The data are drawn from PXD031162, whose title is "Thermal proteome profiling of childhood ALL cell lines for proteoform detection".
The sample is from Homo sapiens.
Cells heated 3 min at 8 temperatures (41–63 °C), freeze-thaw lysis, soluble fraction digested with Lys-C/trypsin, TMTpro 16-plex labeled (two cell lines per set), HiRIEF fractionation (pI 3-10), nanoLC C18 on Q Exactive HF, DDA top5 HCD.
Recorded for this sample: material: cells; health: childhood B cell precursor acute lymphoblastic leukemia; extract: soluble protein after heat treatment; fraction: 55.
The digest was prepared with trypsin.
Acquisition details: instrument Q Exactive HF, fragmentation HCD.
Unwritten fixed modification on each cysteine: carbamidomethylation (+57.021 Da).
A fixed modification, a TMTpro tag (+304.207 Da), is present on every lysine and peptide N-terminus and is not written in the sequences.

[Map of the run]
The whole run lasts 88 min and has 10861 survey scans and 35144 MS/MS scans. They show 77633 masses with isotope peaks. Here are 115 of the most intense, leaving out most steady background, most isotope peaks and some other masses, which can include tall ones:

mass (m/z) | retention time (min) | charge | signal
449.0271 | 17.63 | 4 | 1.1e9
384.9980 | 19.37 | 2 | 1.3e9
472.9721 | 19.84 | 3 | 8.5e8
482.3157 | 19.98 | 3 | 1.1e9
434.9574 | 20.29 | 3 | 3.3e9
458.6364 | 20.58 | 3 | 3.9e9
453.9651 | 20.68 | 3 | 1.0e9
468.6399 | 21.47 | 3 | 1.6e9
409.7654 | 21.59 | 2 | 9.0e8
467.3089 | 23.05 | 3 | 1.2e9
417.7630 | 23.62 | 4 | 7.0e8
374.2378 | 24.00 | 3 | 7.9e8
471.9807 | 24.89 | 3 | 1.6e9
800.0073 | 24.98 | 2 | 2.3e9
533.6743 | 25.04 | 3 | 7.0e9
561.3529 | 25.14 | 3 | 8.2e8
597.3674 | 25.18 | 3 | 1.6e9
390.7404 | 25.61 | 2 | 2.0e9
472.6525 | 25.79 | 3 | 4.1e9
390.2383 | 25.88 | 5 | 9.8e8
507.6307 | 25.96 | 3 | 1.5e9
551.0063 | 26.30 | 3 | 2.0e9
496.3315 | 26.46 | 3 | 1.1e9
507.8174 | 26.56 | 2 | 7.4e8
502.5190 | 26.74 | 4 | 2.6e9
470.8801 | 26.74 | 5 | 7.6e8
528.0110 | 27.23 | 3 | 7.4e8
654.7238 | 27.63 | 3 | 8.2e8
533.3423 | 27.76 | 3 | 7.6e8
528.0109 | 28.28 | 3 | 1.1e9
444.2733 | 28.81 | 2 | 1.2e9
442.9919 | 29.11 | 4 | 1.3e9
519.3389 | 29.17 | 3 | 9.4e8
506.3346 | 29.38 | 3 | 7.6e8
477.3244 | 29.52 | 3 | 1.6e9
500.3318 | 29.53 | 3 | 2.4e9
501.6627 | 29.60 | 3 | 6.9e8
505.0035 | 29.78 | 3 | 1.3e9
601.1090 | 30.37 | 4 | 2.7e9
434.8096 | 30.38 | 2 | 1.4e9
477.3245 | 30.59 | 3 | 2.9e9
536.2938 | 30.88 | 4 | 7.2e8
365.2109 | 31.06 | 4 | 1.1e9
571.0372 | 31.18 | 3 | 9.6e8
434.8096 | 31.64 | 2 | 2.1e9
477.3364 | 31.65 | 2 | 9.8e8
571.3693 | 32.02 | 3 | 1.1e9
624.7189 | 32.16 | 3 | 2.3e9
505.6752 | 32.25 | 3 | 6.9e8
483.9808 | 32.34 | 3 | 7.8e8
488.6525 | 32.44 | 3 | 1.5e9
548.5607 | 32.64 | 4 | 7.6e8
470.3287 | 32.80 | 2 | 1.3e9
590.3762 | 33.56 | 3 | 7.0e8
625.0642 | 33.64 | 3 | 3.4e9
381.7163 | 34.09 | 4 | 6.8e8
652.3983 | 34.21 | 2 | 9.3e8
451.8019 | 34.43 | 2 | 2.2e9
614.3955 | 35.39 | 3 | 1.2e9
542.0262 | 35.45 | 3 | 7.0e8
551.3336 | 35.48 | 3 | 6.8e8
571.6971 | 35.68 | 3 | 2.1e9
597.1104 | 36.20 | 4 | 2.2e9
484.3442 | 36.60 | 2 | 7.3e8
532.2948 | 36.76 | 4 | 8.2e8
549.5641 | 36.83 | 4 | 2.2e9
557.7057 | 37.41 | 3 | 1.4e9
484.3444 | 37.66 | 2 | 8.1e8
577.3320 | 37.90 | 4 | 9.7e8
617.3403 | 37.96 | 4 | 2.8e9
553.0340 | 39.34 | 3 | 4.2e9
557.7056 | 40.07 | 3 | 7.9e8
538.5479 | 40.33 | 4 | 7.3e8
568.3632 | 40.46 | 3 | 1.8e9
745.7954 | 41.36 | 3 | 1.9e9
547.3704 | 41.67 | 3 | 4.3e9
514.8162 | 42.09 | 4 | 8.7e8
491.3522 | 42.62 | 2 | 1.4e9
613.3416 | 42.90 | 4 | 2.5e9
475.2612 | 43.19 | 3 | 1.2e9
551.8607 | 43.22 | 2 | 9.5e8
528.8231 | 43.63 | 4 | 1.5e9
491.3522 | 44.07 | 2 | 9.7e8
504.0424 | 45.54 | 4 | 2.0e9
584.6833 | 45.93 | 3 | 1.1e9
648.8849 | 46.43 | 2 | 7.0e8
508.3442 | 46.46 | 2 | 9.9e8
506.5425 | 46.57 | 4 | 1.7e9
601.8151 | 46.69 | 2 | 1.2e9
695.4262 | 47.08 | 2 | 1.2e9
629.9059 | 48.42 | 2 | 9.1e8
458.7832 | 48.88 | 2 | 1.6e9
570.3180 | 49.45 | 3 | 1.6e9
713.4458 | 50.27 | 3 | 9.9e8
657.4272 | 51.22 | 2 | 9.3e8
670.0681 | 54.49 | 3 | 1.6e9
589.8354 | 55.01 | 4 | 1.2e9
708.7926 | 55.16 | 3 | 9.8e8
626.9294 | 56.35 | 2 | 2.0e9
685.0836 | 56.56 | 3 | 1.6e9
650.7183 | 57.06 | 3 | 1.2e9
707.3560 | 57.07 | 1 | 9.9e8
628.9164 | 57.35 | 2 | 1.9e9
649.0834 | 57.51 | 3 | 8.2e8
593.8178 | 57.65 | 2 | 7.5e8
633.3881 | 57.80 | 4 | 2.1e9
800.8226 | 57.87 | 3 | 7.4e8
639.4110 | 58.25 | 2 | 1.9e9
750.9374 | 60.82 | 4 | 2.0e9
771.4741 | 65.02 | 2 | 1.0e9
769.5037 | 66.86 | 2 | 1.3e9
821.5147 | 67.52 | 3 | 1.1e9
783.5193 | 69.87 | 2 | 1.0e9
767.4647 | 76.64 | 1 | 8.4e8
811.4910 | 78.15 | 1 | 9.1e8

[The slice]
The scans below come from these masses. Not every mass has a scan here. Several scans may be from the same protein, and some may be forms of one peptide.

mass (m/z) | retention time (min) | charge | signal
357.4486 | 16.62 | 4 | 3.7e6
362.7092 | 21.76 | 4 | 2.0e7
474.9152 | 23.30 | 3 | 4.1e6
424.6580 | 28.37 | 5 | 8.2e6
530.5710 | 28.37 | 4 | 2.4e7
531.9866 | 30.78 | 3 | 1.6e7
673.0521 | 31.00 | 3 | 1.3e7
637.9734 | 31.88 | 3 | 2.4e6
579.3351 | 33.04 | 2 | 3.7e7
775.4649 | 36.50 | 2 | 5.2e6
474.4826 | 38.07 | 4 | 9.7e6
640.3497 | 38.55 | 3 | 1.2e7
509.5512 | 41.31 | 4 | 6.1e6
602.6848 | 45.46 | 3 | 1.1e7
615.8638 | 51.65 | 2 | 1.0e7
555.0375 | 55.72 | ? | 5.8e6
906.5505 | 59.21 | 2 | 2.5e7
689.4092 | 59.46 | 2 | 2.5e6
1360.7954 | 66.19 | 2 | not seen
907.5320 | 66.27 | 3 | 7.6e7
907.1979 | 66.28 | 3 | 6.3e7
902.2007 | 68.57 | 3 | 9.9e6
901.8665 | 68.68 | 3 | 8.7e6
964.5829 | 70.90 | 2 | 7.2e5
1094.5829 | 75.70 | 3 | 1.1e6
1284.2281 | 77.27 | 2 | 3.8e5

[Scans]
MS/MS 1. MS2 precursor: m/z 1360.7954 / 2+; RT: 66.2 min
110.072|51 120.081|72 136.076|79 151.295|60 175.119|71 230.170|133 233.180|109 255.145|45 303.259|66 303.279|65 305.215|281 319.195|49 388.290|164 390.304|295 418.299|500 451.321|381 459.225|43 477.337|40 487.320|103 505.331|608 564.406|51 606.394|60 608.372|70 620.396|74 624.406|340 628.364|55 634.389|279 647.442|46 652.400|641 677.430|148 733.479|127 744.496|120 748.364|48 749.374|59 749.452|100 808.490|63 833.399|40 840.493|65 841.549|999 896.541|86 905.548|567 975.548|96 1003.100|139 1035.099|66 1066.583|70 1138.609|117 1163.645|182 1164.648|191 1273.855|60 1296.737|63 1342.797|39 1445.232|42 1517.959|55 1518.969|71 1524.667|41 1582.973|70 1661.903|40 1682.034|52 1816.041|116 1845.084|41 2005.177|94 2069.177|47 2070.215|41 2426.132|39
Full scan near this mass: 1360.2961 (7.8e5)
Proposed sequence: ISFPPEYPFKPPM(ox)IK picked at isotope +1
Probability: 99%
From: Ubiquitin/ISG15-conjugating enzyme E2 L6 (UBE2L6, O14933)
Fragment matches: 120.081 imm(F) | 136.076 imm(Y) | 305.215 intact tag | 390.304 a1 | 418.299 b1 | 451.321 y1 | 477.337 a2 | 487.320 b2-18 | 505.331 b2 | 564.406 y2 | 624.406 a3 | 634.389 b3-18 | 647.442 y3-64 | 652.400 b3 | 677.430 internal PFK | 744.496 y4-64 | 749.452 b4 | 808.490 y4 | 840.493 internal YPFK | 841.549 y5-64 | 905.548 y5 | 975.548 b6 | 1138.609 b7 | 1273.855 y6-64

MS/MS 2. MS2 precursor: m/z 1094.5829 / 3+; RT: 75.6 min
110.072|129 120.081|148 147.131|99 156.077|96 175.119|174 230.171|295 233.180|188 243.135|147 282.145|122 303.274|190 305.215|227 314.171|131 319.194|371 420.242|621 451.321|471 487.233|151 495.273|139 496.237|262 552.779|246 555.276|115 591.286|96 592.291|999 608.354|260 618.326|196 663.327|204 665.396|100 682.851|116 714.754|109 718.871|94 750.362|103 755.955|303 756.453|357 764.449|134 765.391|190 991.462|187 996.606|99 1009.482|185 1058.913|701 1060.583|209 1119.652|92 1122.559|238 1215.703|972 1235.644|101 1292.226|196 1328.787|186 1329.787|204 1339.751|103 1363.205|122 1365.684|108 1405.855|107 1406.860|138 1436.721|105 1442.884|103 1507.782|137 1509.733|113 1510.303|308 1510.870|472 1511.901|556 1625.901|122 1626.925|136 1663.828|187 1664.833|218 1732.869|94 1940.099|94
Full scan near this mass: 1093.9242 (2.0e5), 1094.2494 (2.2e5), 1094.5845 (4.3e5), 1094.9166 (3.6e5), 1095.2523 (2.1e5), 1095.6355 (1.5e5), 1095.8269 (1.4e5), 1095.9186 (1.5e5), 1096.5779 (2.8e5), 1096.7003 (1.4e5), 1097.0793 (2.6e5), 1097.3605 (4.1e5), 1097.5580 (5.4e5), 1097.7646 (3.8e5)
Proposed sequence: not identified

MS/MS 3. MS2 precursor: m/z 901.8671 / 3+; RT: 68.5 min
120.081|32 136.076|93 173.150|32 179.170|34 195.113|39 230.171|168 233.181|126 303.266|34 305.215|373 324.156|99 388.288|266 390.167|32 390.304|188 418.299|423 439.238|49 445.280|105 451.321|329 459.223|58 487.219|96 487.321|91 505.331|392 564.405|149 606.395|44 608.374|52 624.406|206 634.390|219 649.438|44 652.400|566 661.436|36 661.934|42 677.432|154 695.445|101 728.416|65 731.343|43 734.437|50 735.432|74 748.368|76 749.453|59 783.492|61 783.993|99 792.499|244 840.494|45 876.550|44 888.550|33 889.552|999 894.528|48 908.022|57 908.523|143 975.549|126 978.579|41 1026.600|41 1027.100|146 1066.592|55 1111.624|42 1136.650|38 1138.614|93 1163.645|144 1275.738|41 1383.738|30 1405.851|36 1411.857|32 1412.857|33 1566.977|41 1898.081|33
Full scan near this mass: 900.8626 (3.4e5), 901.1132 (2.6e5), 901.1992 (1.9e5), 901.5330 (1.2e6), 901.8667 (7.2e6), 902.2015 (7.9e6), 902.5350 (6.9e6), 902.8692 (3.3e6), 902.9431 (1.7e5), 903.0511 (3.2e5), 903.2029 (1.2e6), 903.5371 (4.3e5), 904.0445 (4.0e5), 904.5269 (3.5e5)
Proposed sequence: ISFPPEYPFKPPMIK
Probability: 99%
From: Ubiquitin/ISG15-conjugating enzyme E2 L6 (UBE2L6, O14933)
Fragment matches: 120.081 imm(F) | 136.076 imm(Y) | 195.113 internal PP | 305.215 intact tag | 324.156 internal PPE | 390.167 internal PEY | 390.304 a1 | 418.299 b1 | 439.238 internal PPMI | 445.280 y5^2 | 451.321 y1 | 487.219 internal PPEY | 487.321 b2-18 | 505.331 b2 | 564.405 y2 | 624.406 a3 | 634.390 b3-18 | 652.400 b3 | 661.436 y6^2 | 661.934 y6^2+i | 677.432 y3-18 | 695.445 y3 | 731.343 internal PPEYPF | 749.453 b4 | 783.492 y8^2 | 783.993 y8^2+i | 792.499 y4 | 840.494 internal YPFK | 889.552 y5 | 908.022 b10^2 | 975.549 b6 | 1026.600 y12^2 | 1066.592 internal PEYPFK | 1138.614 b7

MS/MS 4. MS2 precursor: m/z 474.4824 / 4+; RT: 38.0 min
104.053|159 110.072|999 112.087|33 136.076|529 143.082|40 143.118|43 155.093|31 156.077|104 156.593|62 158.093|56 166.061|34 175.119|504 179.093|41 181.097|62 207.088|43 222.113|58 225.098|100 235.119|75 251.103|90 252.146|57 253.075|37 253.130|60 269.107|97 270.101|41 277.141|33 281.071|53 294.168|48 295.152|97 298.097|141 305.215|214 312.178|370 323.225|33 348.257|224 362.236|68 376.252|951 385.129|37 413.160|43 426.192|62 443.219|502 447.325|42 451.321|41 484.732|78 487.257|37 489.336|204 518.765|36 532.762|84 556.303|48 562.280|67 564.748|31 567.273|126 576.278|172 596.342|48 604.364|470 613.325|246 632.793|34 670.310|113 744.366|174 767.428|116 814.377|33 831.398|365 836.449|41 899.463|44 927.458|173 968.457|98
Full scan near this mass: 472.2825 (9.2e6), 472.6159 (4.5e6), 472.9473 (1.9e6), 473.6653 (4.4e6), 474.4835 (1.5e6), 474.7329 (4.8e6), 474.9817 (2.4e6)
Proposed sequence: ALDYCHSMGIMHR
Probability: 99%
From: Casein kinase II subunit alpha (CSNK2A1, P68400) (or a close relative)
Fragment matches: 104.053 imm(M) | 110.072 imm(H) | 112.087 imm(R-17) | 136.076 imm(Y) | 156.593 y2^2 | 158.093 y1-17 | 175.119 y1 | 207.088 internal HS-18 | 222.113 y3^2 | 225.098 internal HS | 269.107 internal MH | 270.101 internal CH-28 | 294.168 y2-18 | 295.152 y2-17 | 298.097 internal CH | 305.215 intact tag | 312.178 y2 | 348.257 a1 | 376.252 b1 | 385.129 internal CHS | 413.160 internal HSMG | 426.192 y3-17 | 443.219 y3 | 484.732 y8^2 | 489.336 b2 | 532.762 b6^2 | 556.303 y4 | 564.748 y9^2 | 567.273 b7-18^2 | 576.278 b7^2 | 604.364 b3 | 613.325 y5 | 632.793 b8-18^2 | 670.310 b9^2 | 744.366 y6 | 767.428 b4 | 814.377 y7-17 | 831.398 y7 | 899.463 a5 | 927.458 b5 | 968.457 y8

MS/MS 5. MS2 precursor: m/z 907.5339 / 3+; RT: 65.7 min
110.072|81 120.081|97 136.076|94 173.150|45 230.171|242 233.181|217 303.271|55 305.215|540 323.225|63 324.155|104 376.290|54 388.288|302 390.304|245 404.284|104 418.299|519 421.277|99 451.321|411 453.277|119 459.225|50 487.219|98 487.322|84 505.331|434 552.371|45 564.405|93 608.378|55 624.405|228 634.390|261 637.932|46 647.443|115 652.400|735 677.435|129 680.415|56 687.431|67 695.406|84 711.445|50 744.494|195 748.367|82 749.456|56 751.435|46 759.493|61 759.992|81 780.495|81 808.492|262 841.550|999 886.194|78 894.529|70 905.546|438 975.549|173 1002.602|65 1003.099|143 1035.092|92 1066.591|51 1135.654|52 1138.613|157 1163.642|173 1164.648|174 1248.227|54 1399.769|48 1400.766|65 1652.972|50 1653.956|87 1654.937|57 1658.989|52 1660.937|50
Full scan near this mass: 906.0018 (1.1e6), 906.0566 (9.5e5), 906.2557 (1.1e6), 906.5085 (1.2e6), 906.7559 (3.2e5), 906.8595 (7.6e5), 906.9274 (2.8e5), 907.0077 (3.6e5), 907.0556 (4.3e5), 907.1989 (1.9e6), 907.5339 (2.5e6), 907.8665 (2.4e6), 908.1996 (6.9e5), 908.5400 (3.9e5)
Proposed sequence: ISFPPEYPFKPPM(ox)IK picked at isotope +1
Probability: 99%
From: Ubiquitin/ISG15-conjugating enzyme E2 L6 (UBE2L6, O14933)
Fragment matches: 120.081 imm(F) | 136.076 imm(Y) | 305.215 intact tag | 324.155 internal PPE | 390.304 a1 | 418.299 b1 | 421.277 y5-64^2 | 451.321 y1 | 453.277 y5^2 | 487.219 internal PPEY | 487.322 b2-18 | 505.331 b2 | 564.405 y2 | 624.405 a3 | 634.390 b3-18 | 647.443 y3-64 | 652.400 b3 | 677.435 internal PFK | 711.445 y3 | 744.494 y4-64 | 749.456 b4 | 808.492 y4 | 841.550 y5-64 | 905.546 y5 | 975.549 b6 | 1066.591 internal PEYPFK | 1138.613 b7

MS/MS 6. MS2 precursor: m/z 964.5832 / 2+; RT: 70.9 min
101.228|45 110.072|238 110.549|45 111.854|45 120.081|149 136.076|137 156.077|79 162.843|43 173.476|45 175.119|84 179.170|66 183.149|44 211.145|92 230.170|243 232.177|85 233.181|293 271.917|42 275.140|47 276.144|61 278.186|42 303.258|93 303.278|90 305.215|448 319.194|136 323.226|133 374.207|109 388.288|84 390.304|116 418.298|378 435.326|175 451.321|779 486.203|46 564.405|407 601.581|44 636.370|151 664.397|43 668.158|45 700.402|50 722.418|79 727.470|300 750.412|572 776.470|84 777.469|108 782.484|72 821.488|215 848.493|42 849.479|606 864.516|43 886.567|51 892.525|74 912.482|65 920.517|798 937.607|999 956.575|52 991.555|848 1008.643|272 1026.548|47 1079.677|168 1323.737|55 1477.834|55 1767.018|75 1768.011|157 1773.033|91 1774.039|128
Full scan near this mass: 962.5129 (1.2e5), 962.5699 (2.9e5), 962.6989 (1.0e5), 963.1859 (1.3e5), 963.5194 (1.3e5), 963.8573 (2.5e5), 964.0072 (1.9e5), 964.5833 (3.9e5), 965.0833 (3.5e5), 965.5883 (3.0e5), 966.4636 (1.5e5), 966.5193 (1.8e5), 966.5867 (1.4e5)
Proposed sequence: LW(diox)NVAAPLYLK
Probability: 90%
From: Integrator complex subunit 4 (INTS4, Q96HW7)
Fragment matches: 136.076 imm(Y) | 183.149 internal PL-28 | 211.145 internal PL | 305.215 intact tag | 374.207 internal PLY | 390.304 a1 | 418.298 b1 | 451.321 y1 | 564.405 y2 | 636.370 b2 | 722.418 a3 | 727.470 y3 | 750.412 b3 | 821.488 a4 | 849.479 b4 | 892.525 a5 | 920.517 b5 | 937.607 y5 | 991.555 b6 | 1008.643 y6 | 1079.677 y7 | 1477.834 b10

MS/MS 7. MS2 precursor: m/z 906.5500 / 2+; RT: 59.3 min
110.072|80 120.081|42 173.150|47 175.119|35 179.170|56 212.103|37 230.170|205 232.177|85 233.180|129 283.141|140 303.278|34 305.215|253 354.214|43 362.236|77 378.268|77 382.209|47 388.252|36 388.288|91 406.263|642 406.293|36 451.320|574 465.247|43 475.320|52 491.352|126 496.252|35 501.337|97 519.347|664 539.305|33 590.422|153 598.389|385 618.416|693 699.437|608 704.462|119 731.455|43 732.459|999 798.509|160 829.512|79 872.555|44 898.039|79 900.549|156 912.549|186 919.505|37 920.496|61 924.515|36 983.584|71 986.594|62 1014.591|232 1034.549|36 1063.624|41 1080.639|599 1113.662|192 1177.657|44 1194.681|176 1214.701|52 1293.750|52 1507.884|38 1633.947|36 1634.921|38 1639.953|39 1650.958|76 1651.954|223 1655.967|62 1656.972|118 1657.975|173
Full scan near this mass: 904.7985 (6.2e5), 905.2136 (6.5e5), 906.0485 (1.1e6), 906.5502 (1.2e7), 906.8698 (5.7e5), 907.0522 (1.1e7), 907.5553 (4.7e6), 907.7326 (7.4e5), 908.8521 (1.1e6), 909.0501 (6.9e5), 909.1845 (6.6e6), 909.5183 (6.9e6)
Proposed sequence: TLVNPANVTFK
Probability: 99%
From: Acyl-protein thioesterase 1 (LYPLA1, O75608)
Fragment matches: 120.081 imm(F) | 212.103 internal NP | 283.141 internal NPA | 305.215 intact tag | 378.268 a1 | 382.209 internal VNPA | 406.263 b1 | 451.320 y1 | 491.352 a2 | 501.337 b2-18 | 519.347 b2 | 590.422 a3 | 598.389 y2 | 618.416 b3 | 699.437 y3 | 704.462 a4 | 732.459 b4 | 798.509 y4 | 829.512 b5 | 872.555 a6 | 898.039 parent-17^2 | 900.549 b6 | 912.549 y5 | 983.584 y6 | 986.594 a7 | 1014.591 b7 | 1080.639 y7 | 1113.662 b8 | 1177.657 y8-17 | 1194.681 y8 | 1214.701 b9 | 1293.750 y9

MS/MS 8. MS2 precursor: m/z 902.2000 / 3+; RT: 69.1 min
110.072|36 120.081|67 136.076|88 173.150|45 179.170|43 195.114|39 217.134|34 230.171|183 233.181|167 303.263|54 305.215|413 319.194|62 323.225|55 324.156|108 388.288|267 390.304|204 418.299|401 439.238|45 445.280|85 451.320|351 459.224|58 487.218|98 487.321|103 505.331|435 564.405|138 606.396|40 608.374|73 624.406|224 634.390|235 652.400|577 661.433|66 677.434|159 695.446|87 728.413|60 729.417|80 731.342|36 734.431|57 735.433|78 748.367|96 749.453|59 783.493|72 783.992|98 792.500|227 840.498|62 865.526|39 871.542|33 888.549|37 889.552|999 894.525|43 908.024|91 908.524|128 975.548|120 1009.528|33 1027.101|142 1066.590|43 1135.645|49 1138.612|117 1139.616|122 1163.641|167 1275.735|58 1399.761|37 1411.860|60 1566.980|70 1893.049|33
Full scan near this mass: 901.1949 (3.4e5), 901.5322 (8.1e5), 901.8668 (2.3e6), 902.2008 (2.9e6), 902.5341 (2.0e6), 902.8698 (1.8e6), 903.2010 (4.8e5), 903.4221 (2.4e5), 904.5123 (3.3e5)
Proposed sequence: ISFPPEYPFKPPMIK picked at isotope +1
Probability: 99%
From: Ubiquitin/ISG15-conjugating enzyme E2 L6 (UBE2L6, O14933)
Fragment matches: 120.081 imm(F) | 136.076 imm(Y) | 195.114 internal PP | 305.215 intact tag | 324.156 internal PPE | 390.304 a1 | 418.299 b1 | 439.238 internal PPMI | 445.280 y5^2 | 451.320 y1 | 487.218 internal PPEY | 487.321 b2-18 | 505.331 b2 | 564.405 y2 | 624.406 a3 | 634.390 b3-18 | 652.400 b3 | 661.433 y6^2 | 677.434 y3-18 | 695.446 y3 | 731.342 internal PPEYPF | 749.453 b4 | 783.493 y8^2 | 783.992 y8^2+i | 792.500 y4 | 840.498 internal YPFK | 871.542 internal PFKPP | 889.552 y5 | 908.024 b10^2 | 908.524 b10^2+i | 975.548 b6 | 1066.590 internal PEYPFK | 1138.612 b7 | 1139.616 b7+i

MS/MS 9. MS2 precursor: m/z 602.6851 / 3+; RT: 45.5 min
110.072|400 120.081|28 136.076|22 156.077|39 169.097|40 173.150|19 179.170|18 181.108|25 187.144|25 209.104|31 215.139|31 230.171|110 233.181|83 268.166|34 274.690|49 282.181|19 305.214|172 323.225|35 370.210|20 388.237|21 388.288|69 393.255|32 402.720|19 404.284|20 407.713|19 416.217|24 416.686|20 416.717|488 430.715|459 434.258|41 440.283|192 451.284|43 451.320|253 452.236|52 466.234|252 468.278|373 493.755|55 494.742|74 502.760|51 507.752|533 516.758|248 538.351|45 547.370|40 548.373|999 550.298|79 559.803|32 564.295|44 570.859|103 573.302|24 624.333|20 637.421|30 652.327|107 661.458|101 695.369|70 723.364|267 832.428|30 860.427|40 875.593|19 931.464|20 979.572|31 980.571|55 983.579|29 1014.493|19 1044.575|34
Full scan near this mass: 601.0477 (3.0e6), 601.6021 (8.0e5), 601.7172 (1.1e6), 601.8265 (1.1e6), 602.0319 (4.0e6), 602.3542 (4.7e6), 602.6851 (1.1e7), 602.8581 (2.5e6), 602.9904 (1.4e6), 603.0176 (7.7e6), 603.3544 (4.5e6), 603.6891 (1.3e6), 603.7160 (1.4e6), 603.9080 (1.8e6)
Proposed sequence: EW(diox)AHATIIPK
Probability: 90%
From: Serine/threonine-protein phosphatase 2A 65 kDa regulatory subunit A alpha isoform (PPP2R1A, P30153)
Fragment matches: 110.072 imm(H) | 181.108 internal AH-28 | 187.144 internal TI-28 | 209.104 internal AH | 215.139 internal TI | 274.690 y2^2 | 305.214 intact tag | 430.715 b4^2 | 434.258 b1 | 451.320 y1 | 466.234 b5^2 | 507.752 b6-18^2 | 516.758 b6^2 | 548.373 y2 | 564.295 b7-18^2 | 573.302 b7^2 | 624.333 a2 | 652.327 b2 | 661.458 y3 | 695.369 a3 | 723.364 b3 | 832.428 a4 | 860.427 b4 | 875.593 y5 | 931.464 b5 | 1014.493 b6-18

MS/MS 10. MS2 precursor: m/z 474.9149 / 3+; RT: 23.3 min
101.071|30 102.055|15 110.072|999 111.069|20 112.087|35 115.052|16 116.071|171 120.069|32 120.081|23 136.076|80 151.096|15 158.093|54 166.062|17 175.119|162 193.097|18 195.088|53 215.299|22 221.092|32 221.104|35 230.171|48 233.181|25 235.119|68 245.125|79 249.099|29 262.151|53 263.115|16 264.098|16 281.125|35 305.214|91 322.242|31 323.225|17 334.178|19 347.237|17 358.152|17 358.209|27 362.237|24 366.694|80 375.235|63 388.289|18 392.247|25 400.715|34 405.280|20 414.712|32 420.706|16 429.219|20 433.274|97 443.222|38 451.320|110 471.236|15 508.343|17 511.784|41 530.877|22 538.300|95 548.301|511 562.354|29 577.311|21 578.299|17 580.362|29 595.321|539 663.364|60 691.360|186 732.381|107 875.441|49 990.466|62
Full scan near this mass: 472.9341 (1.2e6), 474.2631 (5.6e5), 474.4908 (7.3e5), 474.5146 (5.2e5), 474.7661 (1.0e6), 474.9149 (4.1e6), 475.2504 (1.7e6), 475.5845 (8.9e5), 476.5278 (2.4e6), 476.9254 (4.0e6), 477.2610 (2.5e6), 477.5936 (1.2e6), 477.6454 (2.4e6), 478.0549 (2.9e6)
Proposed sequence: QDE(me)HGYISR
Probability: 90%
From: Heat shock protein beta-1 (HSPB1, P04792)
Fragment matches: 101.071 imm(Q) | 110.072 imm(H) | 112.087 imm(R-17) | 136.076 imm(Y) | 158.093 y1-17 | 175.119 y1 | 193.097 internal GY-28 | 195.088 internal HG | 221.092 internal GY | 245.125 y2-17 | 262.151 y2 | 263.115 internal E(me)H-18 | 281.125 internal E(me)H | 305.214 intact tag | 334.178 internal GYI | 358.152 internal HGY | 358.209 y3-17 | 366.694 y6^2 | 375.235 y3 | 405.280 a1 | 414.712 b4^2 | 429.219 y7-18^2 | 433.274 b1 | 443.222 b5^2 | 471.236 internal HGYI | 538.300 y4 | 548.301 b2 | 577.311 y5-18 | 578.299 y5-17 | 595.321 y5 | 663.364 a3 | 691.360 b3 | 732.381 y6 | 875.441 y7 | 990.466 y8

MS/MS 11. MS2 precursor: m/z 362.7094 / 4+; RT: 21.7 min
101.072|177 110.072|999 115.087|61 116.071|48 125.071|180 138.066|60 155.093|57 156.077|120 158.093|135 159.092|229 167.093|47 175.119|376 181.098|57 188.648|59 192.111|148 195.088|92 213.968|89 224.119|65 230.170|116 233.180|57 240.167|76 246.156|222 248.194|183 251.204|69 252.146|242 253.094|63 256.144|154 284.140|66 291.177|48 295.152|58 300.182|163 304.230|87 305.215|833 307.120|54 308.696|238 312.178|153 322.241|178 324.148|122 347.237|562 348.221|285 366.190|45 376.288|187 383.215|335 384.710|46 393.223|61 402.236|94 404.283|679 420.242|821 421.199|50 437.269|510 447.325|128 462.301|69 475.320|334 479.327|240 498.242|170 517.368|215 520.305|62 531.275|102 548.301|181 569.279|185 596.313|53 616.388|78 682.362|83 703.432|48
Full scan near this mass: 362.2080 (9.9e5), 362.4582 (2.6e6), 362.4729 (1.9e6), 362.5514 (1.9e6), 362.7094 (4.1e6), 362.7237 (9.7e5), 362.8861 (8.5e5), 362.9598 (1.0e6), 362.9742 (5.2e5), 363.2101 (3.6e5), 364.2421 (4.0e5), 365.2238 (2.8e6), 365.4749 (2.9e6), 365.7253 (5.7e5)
Proposed sequence: no peptide assigned

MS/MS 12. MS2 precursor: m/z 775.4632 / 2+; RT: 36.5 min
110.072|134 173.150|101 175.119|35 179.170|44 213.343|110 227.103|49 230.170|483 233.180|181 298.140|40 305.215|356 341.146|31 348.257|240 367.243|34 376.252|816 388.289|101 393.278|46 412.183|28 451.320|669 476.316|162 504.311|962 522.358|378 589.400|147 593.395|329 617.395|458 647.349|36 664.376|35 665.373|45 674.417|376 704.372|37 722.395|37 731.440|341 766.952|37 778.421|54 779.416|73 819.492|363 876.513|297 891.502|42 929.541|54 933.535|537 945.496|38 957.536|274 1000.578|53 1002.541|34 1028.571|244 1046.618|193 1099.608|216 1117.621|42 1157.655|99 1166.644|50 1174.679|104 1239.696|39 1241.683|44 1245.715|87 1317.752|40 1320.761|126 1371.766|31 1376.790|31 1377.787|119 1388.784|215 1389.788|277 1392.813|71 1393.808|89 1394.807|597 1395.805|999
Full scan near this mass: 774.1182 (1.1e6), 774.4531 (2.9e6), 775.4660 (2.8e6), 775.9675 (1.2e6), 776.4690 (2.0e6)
Proposed sequence: AQLGGPEAAK
Probability: 99%
From: Heat shock protein beta-1 (HSPB1, P04792)
Fragment matches: 227.103 internal PE | 298.140 internal PEA | 305.215 intact tag | 341.146 internal GGPE | 348.257 a1 | 376.252 b1 | 451.320 y1 | 476.316 a2 | 504.311 b2 | 522.358 y2 | 589.400 a3 | 593.395 y3 | 617.395 b3 | 674.417 b4 | 731.440 b5 | 766.952 parent-17^2 | 819.492 y5 | 876.513 y6 | 929.541 a7 | 933.535 y7 | 957.536 b7 | 1000.578 a8 | 1028.571 b8 | 1046.618 y8 | 1099.608 b9 | 1157.655 y9-17 | 1174.679 y9

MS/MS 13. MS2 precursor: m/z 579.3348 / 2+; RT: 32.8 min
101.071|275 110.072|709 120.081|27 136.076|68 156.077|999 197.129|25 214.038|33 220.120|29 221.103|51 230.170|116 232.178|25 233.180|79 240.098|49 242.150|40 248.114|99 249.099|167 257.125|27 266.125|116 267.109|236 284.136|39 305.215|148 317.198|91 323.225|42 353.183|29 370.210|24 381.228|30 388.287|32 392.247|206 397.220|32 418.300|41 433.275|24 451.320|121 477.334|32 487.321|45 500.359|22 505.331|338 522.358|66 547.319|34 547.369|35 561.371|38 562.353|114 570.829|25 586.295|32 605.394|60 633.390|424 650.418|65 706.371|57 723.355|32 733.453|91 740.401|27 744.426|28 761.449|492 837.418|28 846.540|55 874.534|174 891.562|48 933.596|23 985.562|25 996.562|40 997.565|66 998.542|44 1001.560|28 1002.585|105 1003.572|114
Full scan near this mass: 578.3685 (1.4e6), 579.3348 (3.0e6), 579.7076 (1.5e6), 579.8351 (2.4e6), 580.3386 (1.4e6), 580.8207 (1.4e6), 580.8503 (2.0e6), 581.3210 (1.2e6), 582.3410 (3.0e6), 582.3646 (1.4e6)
Proposed sequence: SLQQLQH
Probability: 99%
From: Protein ZNRD2 (ZNRD2, O60232)
Fragment matches: 101.071 imm(Q) | 110.072 imm(H) | 156.077 y1 | 242.150 internal LQ | 257.125 internal QQ | 266.125 y2-18 | 267.109 y2-17 | 284.136 y2 | 305.215 intact tag | 370.210 internal LQQ | 392.247 b1 | 397.220 y3 | 477.334 a2 | 487.321 b2-18 | 505.331 b2 | 605.394 a3 | 633.390 b3 | 733.453 a4 | 744.426 b4-17 | 761.449 b4 | 846.540 a5 | 874.534 b5 | 985.562 b6-17 | 1002.585 b6

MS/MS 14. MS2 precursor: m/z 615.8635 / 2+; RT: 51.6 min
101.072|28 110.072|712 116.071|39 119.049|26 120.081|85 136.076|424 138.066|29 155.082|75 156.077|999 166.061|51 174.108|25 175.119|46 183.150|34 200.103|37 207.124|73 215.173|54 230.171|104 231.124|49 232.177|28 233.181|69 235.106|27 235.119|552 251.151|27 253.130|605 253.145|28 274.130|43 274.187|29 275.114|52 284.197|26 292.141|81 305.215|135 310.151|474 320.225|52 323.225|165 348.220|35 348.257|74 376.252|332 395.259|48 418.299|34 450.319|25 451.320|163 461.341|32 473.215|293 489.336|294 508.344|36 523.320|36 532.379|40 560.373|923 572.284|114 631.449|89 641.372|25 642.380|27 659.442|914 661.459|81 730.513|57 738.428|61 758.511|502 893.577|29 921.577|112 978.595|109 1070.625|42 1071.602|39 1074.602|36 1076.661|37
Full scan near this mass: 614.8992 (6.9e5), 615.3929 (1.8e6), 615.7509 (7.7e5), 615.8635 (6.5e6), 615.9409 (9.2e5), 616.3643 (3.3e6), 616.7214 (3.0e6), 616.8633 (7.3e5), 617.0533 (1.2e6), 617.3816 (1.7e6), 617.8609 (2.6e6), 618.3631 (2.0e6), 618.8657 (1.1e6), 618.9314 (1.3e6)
Proposed sequence: ALAVVYGPH
Probability: 99%
From: Exosome complex component RRP41 (EXOSC4, Q9NPD3)
Fragment matches: 110.072 imm(H) | 136.076 imm(Y) | 138.066 y1-18 | 155.082 internal GP | 156.077 y1 | 235.119 y2-18 | 253.130 y2 | 284.197 internal LAV | 292.141 y3-18 | 305.215 intact tag | 310.151 y3 | 348.257 a1 | 376.252 b1 | 461.341 a2 | 473.215 y4 | 489.336 b2 | 532.379 a3 | 560.373 b3 | 572.284 y5 | 631.449 a4 | 659.442 b4 | 730.513 a5 | 758.511 b5 | 893.577 a6 | 921.577 b6 | 978.595 b7

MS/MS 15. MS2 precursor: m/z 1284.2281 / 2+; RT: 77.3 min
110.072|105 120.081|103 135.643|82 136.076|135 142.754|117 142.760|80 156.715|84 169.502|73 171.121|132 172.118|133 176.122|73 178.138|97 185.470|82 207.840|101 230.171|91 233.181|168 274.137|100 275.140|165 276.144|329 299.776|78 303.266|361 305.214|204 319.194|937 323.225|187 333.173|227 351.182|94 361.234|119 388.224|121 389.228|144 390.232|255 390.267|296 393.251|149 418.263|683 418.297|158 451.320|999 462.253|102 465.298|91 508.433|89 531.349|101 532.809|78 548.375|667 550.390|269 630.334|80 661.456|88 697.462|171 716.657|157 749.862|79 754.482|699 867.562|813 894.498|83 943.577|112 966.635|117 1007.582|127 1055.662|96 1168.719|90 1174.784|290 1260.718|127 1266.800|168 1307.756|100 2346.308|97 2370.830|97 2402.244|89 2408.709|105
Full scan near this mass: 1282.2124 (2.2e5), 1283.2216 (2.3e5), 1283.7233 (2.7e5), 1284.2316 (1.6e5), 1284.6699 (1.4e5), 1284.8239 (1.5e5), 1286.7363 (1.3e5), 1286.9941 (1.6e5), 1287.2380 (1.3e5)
Proposed sequence: not identified

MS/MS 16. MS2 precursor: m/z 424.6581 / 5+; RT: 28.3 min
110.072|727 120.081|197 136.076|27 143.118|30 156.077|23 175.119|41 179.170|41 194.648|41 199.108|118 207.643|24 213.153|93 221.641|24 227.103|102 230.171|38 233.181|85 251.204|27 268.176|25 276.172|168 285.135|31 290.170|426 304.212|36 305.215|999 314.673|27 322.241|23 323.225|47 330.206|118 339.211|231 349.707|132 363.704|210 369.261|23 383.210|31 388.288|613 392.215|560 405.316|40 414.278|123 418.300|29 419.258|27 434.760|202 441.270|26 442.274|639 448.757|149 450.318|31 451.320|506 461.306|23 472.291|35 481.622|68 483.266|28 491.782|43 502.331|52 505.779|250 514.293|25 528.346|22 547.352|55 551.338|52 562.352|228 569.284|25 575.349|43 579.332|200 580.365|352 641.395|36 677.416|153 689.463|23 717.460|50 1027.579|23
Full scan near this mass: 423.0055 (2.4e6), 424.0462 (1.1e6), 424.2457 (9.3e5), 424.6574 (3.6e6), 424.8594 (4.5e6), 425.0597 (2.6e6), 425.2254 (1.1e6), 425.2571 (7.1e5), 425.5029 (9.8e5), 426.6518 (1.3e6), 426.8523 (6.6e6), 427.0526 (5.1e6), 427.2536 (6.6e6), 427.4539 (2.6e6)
Proposed sequence: HHFGINKPEK
Probability: 99%
From: Phosphatidylinositide phosphatase SAC2 (INPP5F, Q9Y2H2)
Fragment matches: 110.072 imm(H) | 120.081 imm(F) | 199.108 internal PE-28 | 221.641 b1^2 | 227.103 internal PE | 285.135 internal HF | 290.170 b2^2 | 305.215 intact tag | 330.206 y3-18^2 | 339.211 y3^2 | 363.704 b3^2 | 383.210 b4-18^2 | 392.215 b4^2 | 414.278 a1 | 442.274 b1 | 448.757 b5^2 | 451.320 y1 | 481.622 b7^3 | 505.779 b6^2 | 547.352 internal NK | 551.338 a2 | 562.352 y2-18 | 579.332 b2 | 580.365 y2 | 677.416 y3 | 717.460 internal GINK

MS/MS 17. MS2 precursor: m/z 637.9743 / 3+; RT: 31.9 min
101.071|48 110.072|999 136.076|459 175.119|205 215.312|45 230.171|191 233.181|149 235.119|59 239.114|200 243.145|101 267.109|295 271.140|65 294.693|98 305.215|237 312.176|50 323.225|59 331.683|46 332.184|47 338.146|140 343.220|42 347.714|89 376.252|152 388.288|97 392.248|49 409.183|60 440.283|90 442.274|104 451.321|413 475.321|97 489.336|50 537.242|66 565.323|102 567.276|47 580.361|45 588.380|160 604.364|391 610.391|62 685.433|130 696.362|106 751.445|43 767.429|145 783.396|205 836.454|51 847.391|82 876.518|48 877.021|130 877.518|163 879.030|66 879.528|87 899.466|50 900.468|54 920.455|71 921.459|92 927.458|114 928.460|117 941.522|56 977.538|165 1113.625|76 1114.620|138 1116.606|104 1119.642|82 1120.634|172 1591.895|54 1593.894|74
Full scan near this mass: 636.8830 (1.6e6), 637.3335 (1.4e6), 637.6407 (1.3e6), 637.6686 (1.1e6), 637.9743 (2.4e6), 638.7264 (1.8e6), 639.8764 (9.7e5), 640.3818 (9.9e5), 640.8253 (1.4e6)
Proposed sequence: ALDYCHSM(ox)GIMHR picked at isotope +1
Probability: 55%
Lower-ranked matches: ALDYCHSMGIM(ox)HR picked at isotope +1 [40%]
Localization is not certain.
From: Casein kinase II subunit alpha (CSNK2A1, P68400) (or a close relative)
Fragment matches (first sequence): 110.072 imm(H) | 136.076 imm(Y) | 175.119 y1 | 305.215 intact tag | 312.176 y2 | 376.252 b1 | 489.336 b2 | 567.276 b7-18^2 | 604.364 b3 | 696.362 y6-64 | 767.429 b4 | 783.396 y7-64 | 847.391 y7 | 899.466 a5 | 900.468 a5+i | 920.455 y8-64 | 921.459 y8-64+i | 927.458 b5 | 928.460 b5+i

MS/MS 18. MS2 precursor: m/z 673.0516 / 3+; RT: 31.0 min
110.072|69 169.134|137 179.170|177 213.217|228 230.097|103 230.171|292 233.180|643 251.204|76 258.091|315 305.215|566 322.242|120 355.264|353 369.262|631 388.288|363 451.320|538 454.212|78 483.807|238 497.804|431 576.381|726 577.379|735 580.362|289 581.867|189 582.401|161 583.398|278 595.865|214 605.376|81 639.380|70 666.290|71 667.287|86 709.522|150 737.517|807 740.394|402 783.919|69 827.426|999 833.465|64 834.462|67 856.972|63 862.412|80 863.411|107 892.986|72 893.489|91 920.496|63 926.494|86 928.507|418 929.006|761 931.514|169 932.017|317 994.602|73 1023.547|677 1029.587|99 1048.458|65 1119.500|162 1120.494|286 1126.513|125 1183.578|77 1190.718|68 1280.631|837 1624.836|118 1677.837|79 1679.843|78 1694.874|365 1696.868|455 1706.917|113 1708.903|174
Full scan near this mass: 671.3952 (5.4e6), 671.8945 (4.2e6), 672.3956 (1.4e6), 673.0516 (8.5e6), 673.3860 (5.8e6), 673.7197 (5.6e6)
Proposed sequence: KPCPVSCEK
Probability: 99%
From: Zinc finger CCCH-type antiviral protein 1-like (ZC3HAV1L, Q96H79)
Fragment matches: 305.215 intact tag | 369.262 b1^2 | 451.320 y1 | 454.212 internal PCPV | 497.804 b3^2 | 580.362 y2 | 595.865 b5^2 | 639.380 b6^2 | 709.522 a1 | 737.517 b1 | 740.394 y3 | 783.919 b8^2 | 827.426 y4 | 926.494 y5 | 994.602 b3 | 1023.547 y6 | 1183.578 y7 | 1190.718 b5 | 1280.631 y8

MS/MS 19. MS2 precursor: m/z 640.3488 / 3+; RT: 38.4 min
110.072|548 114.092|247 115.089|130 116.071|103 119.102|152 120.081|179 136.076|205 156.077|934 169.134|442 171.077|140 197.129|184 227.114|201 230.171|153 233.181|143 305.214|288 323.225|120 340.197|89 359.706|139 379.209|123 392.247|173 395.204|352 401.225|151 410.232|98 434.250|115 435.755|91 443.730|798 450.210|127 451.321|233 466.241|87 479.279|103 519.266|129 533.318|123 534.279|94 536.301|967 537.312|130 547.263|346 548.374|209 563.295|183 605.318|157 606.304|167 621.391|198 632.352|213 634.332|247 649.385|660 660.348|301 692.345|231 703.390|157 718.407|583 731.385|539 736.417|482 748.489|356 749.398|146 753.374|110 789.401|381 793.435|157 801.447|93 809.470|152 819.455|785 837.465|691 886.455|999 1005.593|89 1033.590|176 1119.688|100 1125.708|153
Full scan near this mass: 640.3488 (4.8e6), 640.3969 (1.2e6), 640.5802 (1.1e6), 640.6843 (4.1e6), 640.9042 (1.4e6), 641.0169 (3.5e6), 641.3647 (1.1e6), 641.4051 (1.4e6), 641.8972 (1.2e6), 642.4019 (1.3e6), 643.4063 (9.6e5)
Proposed sequence: SSGLSTPVPPSAGHLAH
Probability: 99%
From: KN motif and ankyrin repeat domain-containing protein 2 (KANK2, Q63ZY3)
Fragment matches: 110.072 imm(H) | 156.077 y1 | 169.134 internal PV-28 | 197.129 internal PV | 227.114 y2 | 305.214 intact tag | 340.197 y3 | 379.209 internal AGHL | 392.247 b1 | 395.204 y8^2 | 443.730 y9^2 | 450.210 internal PSAGH | 479.279 b2 | 534.279 y5 | 536.301 b3 | 547.263 internal PPSAGH | 563.295 internal PSAGHL | 605.318 y6 | 621.391 a4 | 649.385 b4 | 692.345 y7 | 718.407 b5-18 | 736.417 b5 | 789.401 y8 | 809.470 a6 | 819.455 b6-18 | 837.465 b6 | 886.455 y9 | 1005.593 a8 | 1033.590 b8

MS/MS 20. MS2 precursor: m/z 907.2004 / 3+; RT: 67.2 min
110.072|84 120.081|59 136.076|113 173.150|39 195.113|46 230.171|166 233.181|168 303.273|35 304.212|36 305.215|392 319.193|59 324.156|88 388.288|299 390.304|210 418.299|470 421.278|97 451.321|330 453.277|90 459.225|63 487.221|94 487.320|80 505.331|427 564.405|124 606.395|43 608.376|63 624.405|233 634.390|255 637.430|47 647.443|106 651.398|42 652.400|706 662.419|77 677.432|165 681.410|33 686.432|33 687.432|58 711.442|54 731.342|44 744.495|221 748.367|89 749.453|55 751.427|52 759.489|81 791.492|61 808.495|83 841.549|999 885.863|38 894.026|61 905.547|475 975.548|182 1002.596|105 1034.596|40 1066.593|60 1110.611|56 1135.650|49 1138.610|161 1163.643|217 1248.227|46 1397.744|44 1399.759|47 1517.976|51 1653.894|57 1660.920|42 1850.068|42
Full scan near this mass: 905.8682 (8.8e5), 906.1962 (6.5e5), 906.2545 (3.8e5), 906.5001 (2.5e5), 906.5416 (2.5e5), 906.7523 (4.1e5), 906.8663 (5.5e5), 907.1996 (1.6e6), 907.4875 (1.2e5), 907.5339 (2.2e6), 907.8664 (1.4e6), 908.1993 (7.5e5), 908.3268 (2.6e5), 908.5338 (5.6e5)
Relative to scan 3, this peptide measures about 16.00 Da heavier. Recurring here: scan 3's b1, b2, b3, b4, b6, b7, y1 and y2. Shifted by that mass, divided by the ion's charge: that scan's y3 to 711.442, y4 to 808.495, y5 to 905.547, y5^2 to 453.277, y8^2 to 791.492.
Proposed sequence: ISFPPEYPFKPPM(ox)IK
Probability: 99%
From: Ubiquitin/ISG15-conjugating enzyme E2 L6 (UBE2L6, O14933)
Fragment matches: 120.081 imm(F) | 136.076 imm(Y) | 195.113 internal PP | 305.215 intact tag | 324.156 internal PPE | 390.304 a1 | 418.299 b1 | 421.278 y5-64^2 | 451.321 y1 | 453.277 y5^2 | 487.221 internal PPEY | 487.320 b2-18 | 505.331 b2 | 564.405 y2 | 624.405 a3 | 634.390 b3-18 | 647.443 y3-64 | 652.400 b3 | 677.432 internal PFK | 711.442 y3 | 731.342 internal PPEYPF | 744.495 y4-64 | 749.453 b4 | 759.489 y8-64^2 | 791.492 y8^2 | 808.495 y4 | 841.549 y5-64 | 885.863 parent-64^3 | 905.547 y5 | 975.548 b6 | 1002.596 y12-64^2 | 1034.596 y12^2 | 1066.593 internal PEYPFK | 1110.611 a7 | 1138.610 b7 | 1517.976 y8-64

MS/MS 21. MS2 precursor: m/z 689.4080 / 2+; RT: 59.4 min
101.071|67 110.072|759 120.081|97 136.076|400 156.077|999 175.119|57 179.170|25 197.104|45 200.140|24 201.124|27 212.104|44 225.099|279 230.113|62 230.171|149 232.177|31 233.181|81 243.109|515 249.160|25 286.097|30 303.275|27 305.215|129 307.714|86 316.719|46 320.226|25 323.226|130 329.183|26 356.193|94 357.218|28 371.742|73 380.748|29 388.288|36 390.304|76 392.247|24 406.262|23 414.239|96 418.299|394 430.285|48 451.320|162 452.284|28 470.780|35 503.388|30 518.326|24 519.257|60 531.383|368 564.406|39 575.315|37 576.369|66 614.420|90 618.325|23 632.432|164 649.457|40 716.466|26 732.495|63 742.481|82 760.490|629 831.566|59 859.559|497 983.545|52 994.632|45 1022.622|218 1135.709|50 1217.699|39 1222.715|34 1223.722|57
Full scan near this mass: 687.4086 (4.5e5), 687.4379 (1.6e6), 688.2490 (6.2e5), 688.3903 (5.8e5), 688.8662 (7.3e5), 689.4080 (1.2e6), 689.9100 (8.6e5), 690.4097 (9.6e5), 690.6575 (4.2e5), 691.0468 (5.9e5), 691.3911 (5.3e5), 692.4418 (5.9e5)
Proposed sequence: LITQVYLSH
Probability: 99%
From: Integrator complex subunit 4 (INTS4, Q96HW7)
Fragment matches: 101.071 imm(Q) | 110.072 imm(H) | 136.076 imm(Y) | 156.077 y1 | 201.124 internal LS | 212.104 internal TQ-18 | 225.099 y2-18 | 230.113 internal TQ | 243.109 y2 | 305.215 intact tag | 329.183 internal TQV | 356.193 y3 | 390.304 a1 | 418.299 b1 | 503.388 a2 | 519.257 y4 | 531.383 b2 | 614.420 b3-18 | 618.325 y5 | 632.432 b3 | 732.495 a4 | 742.481 b4-18 | 760.490 b4 | 831.566 a5 | 859.559 b5 | 994.632 a6 | 1022.622 b6 | 1135.709 b7

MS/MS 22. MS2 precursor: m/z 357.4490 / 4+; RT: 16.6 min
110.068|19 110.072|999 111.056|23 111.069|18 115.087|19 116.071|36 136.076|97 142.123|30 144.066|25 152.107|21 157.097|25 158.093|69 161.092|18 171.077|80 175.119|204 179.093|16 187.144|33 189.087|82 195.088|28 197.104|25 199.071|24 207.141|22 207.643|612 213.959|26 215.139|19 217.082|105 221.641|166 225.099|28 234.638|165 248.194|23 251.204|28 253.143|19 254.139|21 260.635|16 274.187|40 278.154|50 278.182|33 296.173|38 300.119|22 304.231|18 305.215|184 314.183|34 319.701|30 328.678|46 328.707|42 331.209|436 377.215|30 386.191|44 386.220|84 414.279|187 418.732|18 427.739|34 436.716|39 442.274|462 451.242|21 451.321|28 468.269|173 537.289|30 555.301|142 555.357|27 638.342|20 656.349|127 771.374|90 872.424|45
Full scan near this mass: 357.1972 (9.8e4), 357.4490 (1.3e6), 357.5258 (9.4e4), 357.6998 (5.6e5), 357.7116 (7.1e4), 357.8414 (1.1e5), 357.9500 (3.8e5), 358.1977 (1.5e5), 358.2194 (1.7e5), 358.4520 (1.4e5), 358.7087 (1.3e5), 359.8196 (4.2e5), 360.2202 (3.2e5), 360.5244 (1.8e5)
Proposed sequence: HLTDTSHGVR
Probability: 99%
From: Integrator complex subunit 4 (INTS4, Q96HW7)
Fragment matches: 110.072 imm(H) | 157.097 internal GV | 158.093 y1-17 | 161.092 internal TS-28 | 171.077 internal TS-18 | 175.119 y1 | 187.144 internal LT-28 | 189.087 internal TS | 195.088 internal HG | 197.104 internal SH-28 | 199.071 internal TD-18 | 215.139 internal LT | 217.082 internal TD | 221.641 b1^2 | 225.099 internal SH | 234.638 y4^2 | 274.187 y2 | 278.154 y5^2 | 278.182 b2^2 | 305.215 intact tag | 314.183 y3-17 | 319.701 b3-18^2 | 328.678 y6^2 | 328.707 b3^2 | 331.209 y3 | 377.215 b4-18^2 | 386.191 y7^2 | 386.220 b4^2 | 414.279 a1 | 427.739 b5-18^2 | 436.716 y8^2 | 442.274 b1 | 451.242 y4-17 | 468.269 y4 | 537.289 y5-18 | 555.301 y5 | 555.357 b2 | 638.342 y6-18 | 656.349 y6 | 771.374 y7 | 872.424 y8

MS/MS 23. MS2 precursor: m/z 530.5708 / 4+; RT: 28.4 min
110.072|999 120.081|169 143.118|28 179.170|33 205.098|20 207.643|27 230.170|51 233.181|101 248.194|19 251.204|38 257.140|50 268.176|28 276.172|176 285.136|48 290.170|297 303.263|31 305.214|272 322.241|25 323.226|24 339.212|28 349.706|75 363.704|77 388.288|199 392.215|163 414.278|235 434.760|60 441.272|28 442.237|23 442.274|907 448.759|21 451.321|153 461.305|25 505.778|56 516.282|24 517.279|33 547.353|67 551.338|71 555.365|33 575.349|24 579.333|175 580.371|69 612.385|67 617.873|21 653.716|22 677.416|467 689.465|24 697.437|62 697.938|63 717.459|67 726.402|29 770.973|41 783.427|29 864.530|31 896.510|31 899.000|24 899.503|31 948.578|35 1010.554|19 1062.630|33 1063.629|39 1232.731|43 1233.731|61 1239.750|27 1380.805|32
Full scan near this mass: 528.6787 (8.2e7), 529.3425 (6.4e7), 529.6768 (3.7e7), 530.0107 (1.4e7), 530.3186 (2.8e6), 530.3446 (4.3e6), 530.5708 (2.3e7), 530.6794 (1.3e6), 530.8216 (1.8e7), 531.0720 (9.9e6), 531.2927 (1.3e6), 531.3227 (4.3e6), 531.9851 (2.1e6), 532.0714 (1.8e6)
The same neutral mass as scan 16, in a different charge state and at about the same time. Recurring here: that scan's b2^2, b3^2, b4^2, b5^2, b6^2, y1, y3 and y3^2.
Proposed sequence: HHFGINKPEK
Probability: 99%
From: Phosphatidylinositide phosphatase SAC2 (INPP5F, Q9Y2H2)
Fragment matches: 110.072 imm(H) | 120.081 imm(F) | 205.098 internal FG | 257.140 internal HF-28 | 285.136 internal HF | 290.170 b2^2 | 305.214 intact tag | 339.212 y3^2 | 363.704 b3^2 | 392.215 b4^2 | 414.278 a1 | 442.274 b1 | 448.759 b5^2 | 451.321 y1 | 505.778 b6^2 | 547.353 internal NK | 551.338 a2 | 555.365 y4^2 | 579.333 b2 | 612.385 y5^2 | 677.416 y3 | 697.437 y7^2 | 697.938 y7^2+i | 717.459 internal GINK | 726.402 b3 | 770.973 y8^2 | 783.427 b4 | 896.510 b5 | 1010.554 b6

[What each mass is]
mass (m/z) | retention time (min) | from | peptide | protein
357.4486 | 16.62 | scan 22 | HLTDTSHGVR | INTS4
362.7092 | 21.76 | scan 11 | unknown | -
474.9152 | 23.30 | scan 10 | QDE(me)HGYISR | HSPB1
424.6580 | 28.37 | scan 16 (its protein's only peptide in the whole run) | HHFGINKPEK | INPP5F (rests on one peptide)
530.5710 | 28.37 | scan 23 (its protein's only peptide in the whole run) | HHFGINKPEK | INPP5F (rests on one peptide)
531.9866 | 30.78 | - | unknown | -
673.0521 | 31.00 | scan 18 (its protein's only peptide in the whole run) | KPCPVSCEK | ZC3HAV1L (rests on one peptide)
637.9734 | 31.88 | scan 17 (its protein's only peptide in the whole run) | ALDYCHSM(ox)GIMHR picked at isotope +1 (site uncertain) | CSNK2A1 (or a close relative) (rests on one peptide)
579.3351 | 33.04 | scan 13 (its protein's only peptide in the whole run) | SLQQLQH | ZNRD2 (rests on one peptide)
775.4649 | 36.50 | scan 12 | AQLGGPEAAK | HSPB1
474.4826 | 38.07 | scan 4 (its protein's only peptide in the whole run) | ALDYCHSMGIMHR | CSNK2A1 (or a close relative) (rests on one peptide)
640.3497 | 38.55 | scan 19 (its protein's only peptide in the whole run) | SSGLSTPVPPSAGHLAH | KANK2 (rests on one peptide)
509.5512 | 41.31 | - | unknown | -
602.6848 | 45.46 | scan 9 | EW(diox)AHATIIPK | PPP2R1A
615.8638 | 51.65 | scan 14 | ALAVVYGPH | EXOSC4
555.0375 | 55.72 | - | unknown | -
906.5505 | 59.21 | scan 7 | TLVNPANVTFK | LYPLA1
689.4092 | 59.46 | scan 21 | LITQVYLSH | INTS4
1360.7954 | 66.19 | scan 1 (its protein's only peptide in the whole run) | ISFPPEYPFKPPM(ox)IK picked at isotope +1 | UBE2L6 (rests on one peptide)
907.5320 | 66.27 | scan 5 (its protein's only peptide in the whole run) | ISFPPEYPFKPPM(ox)IK picked at isotope +1 | UBE2L6 (rests on one peptide)
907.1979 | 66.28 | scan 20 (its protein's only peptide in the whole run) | ISFPPEYPFKPPM(ox)IK | UBE2L6 (rests on one peptide)
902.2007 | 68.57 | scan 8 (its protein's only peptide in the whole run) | ISFPPEYPFKPPMIK picked at isotope +1 | UBE2L6 (rests on one peptide)
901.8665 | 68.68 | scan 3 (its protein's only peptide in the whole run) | ISFPPEYPFKPPMIK | UBE2L6 (rests on one peptide)
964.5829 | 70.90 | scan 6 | LW(diox)NVAAPLYLK | INTS4
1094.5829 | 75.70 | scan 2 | unknown | -
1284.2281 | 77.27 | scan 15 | unknown | -

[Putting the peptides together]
- Scans 6, 21 and 22: 3 peptides of Integrator complex subunit 4 (INTS4, Q96HW7). These scans cover residues 158-167, 678-688 and 892-900 of its 963 residues.
- Scans 10 and 12: 2 peptides of Heat shock protein beta-1 (HSPB1, P04792). These scans cover residues 128-136 and 189-198 of its 205 residues.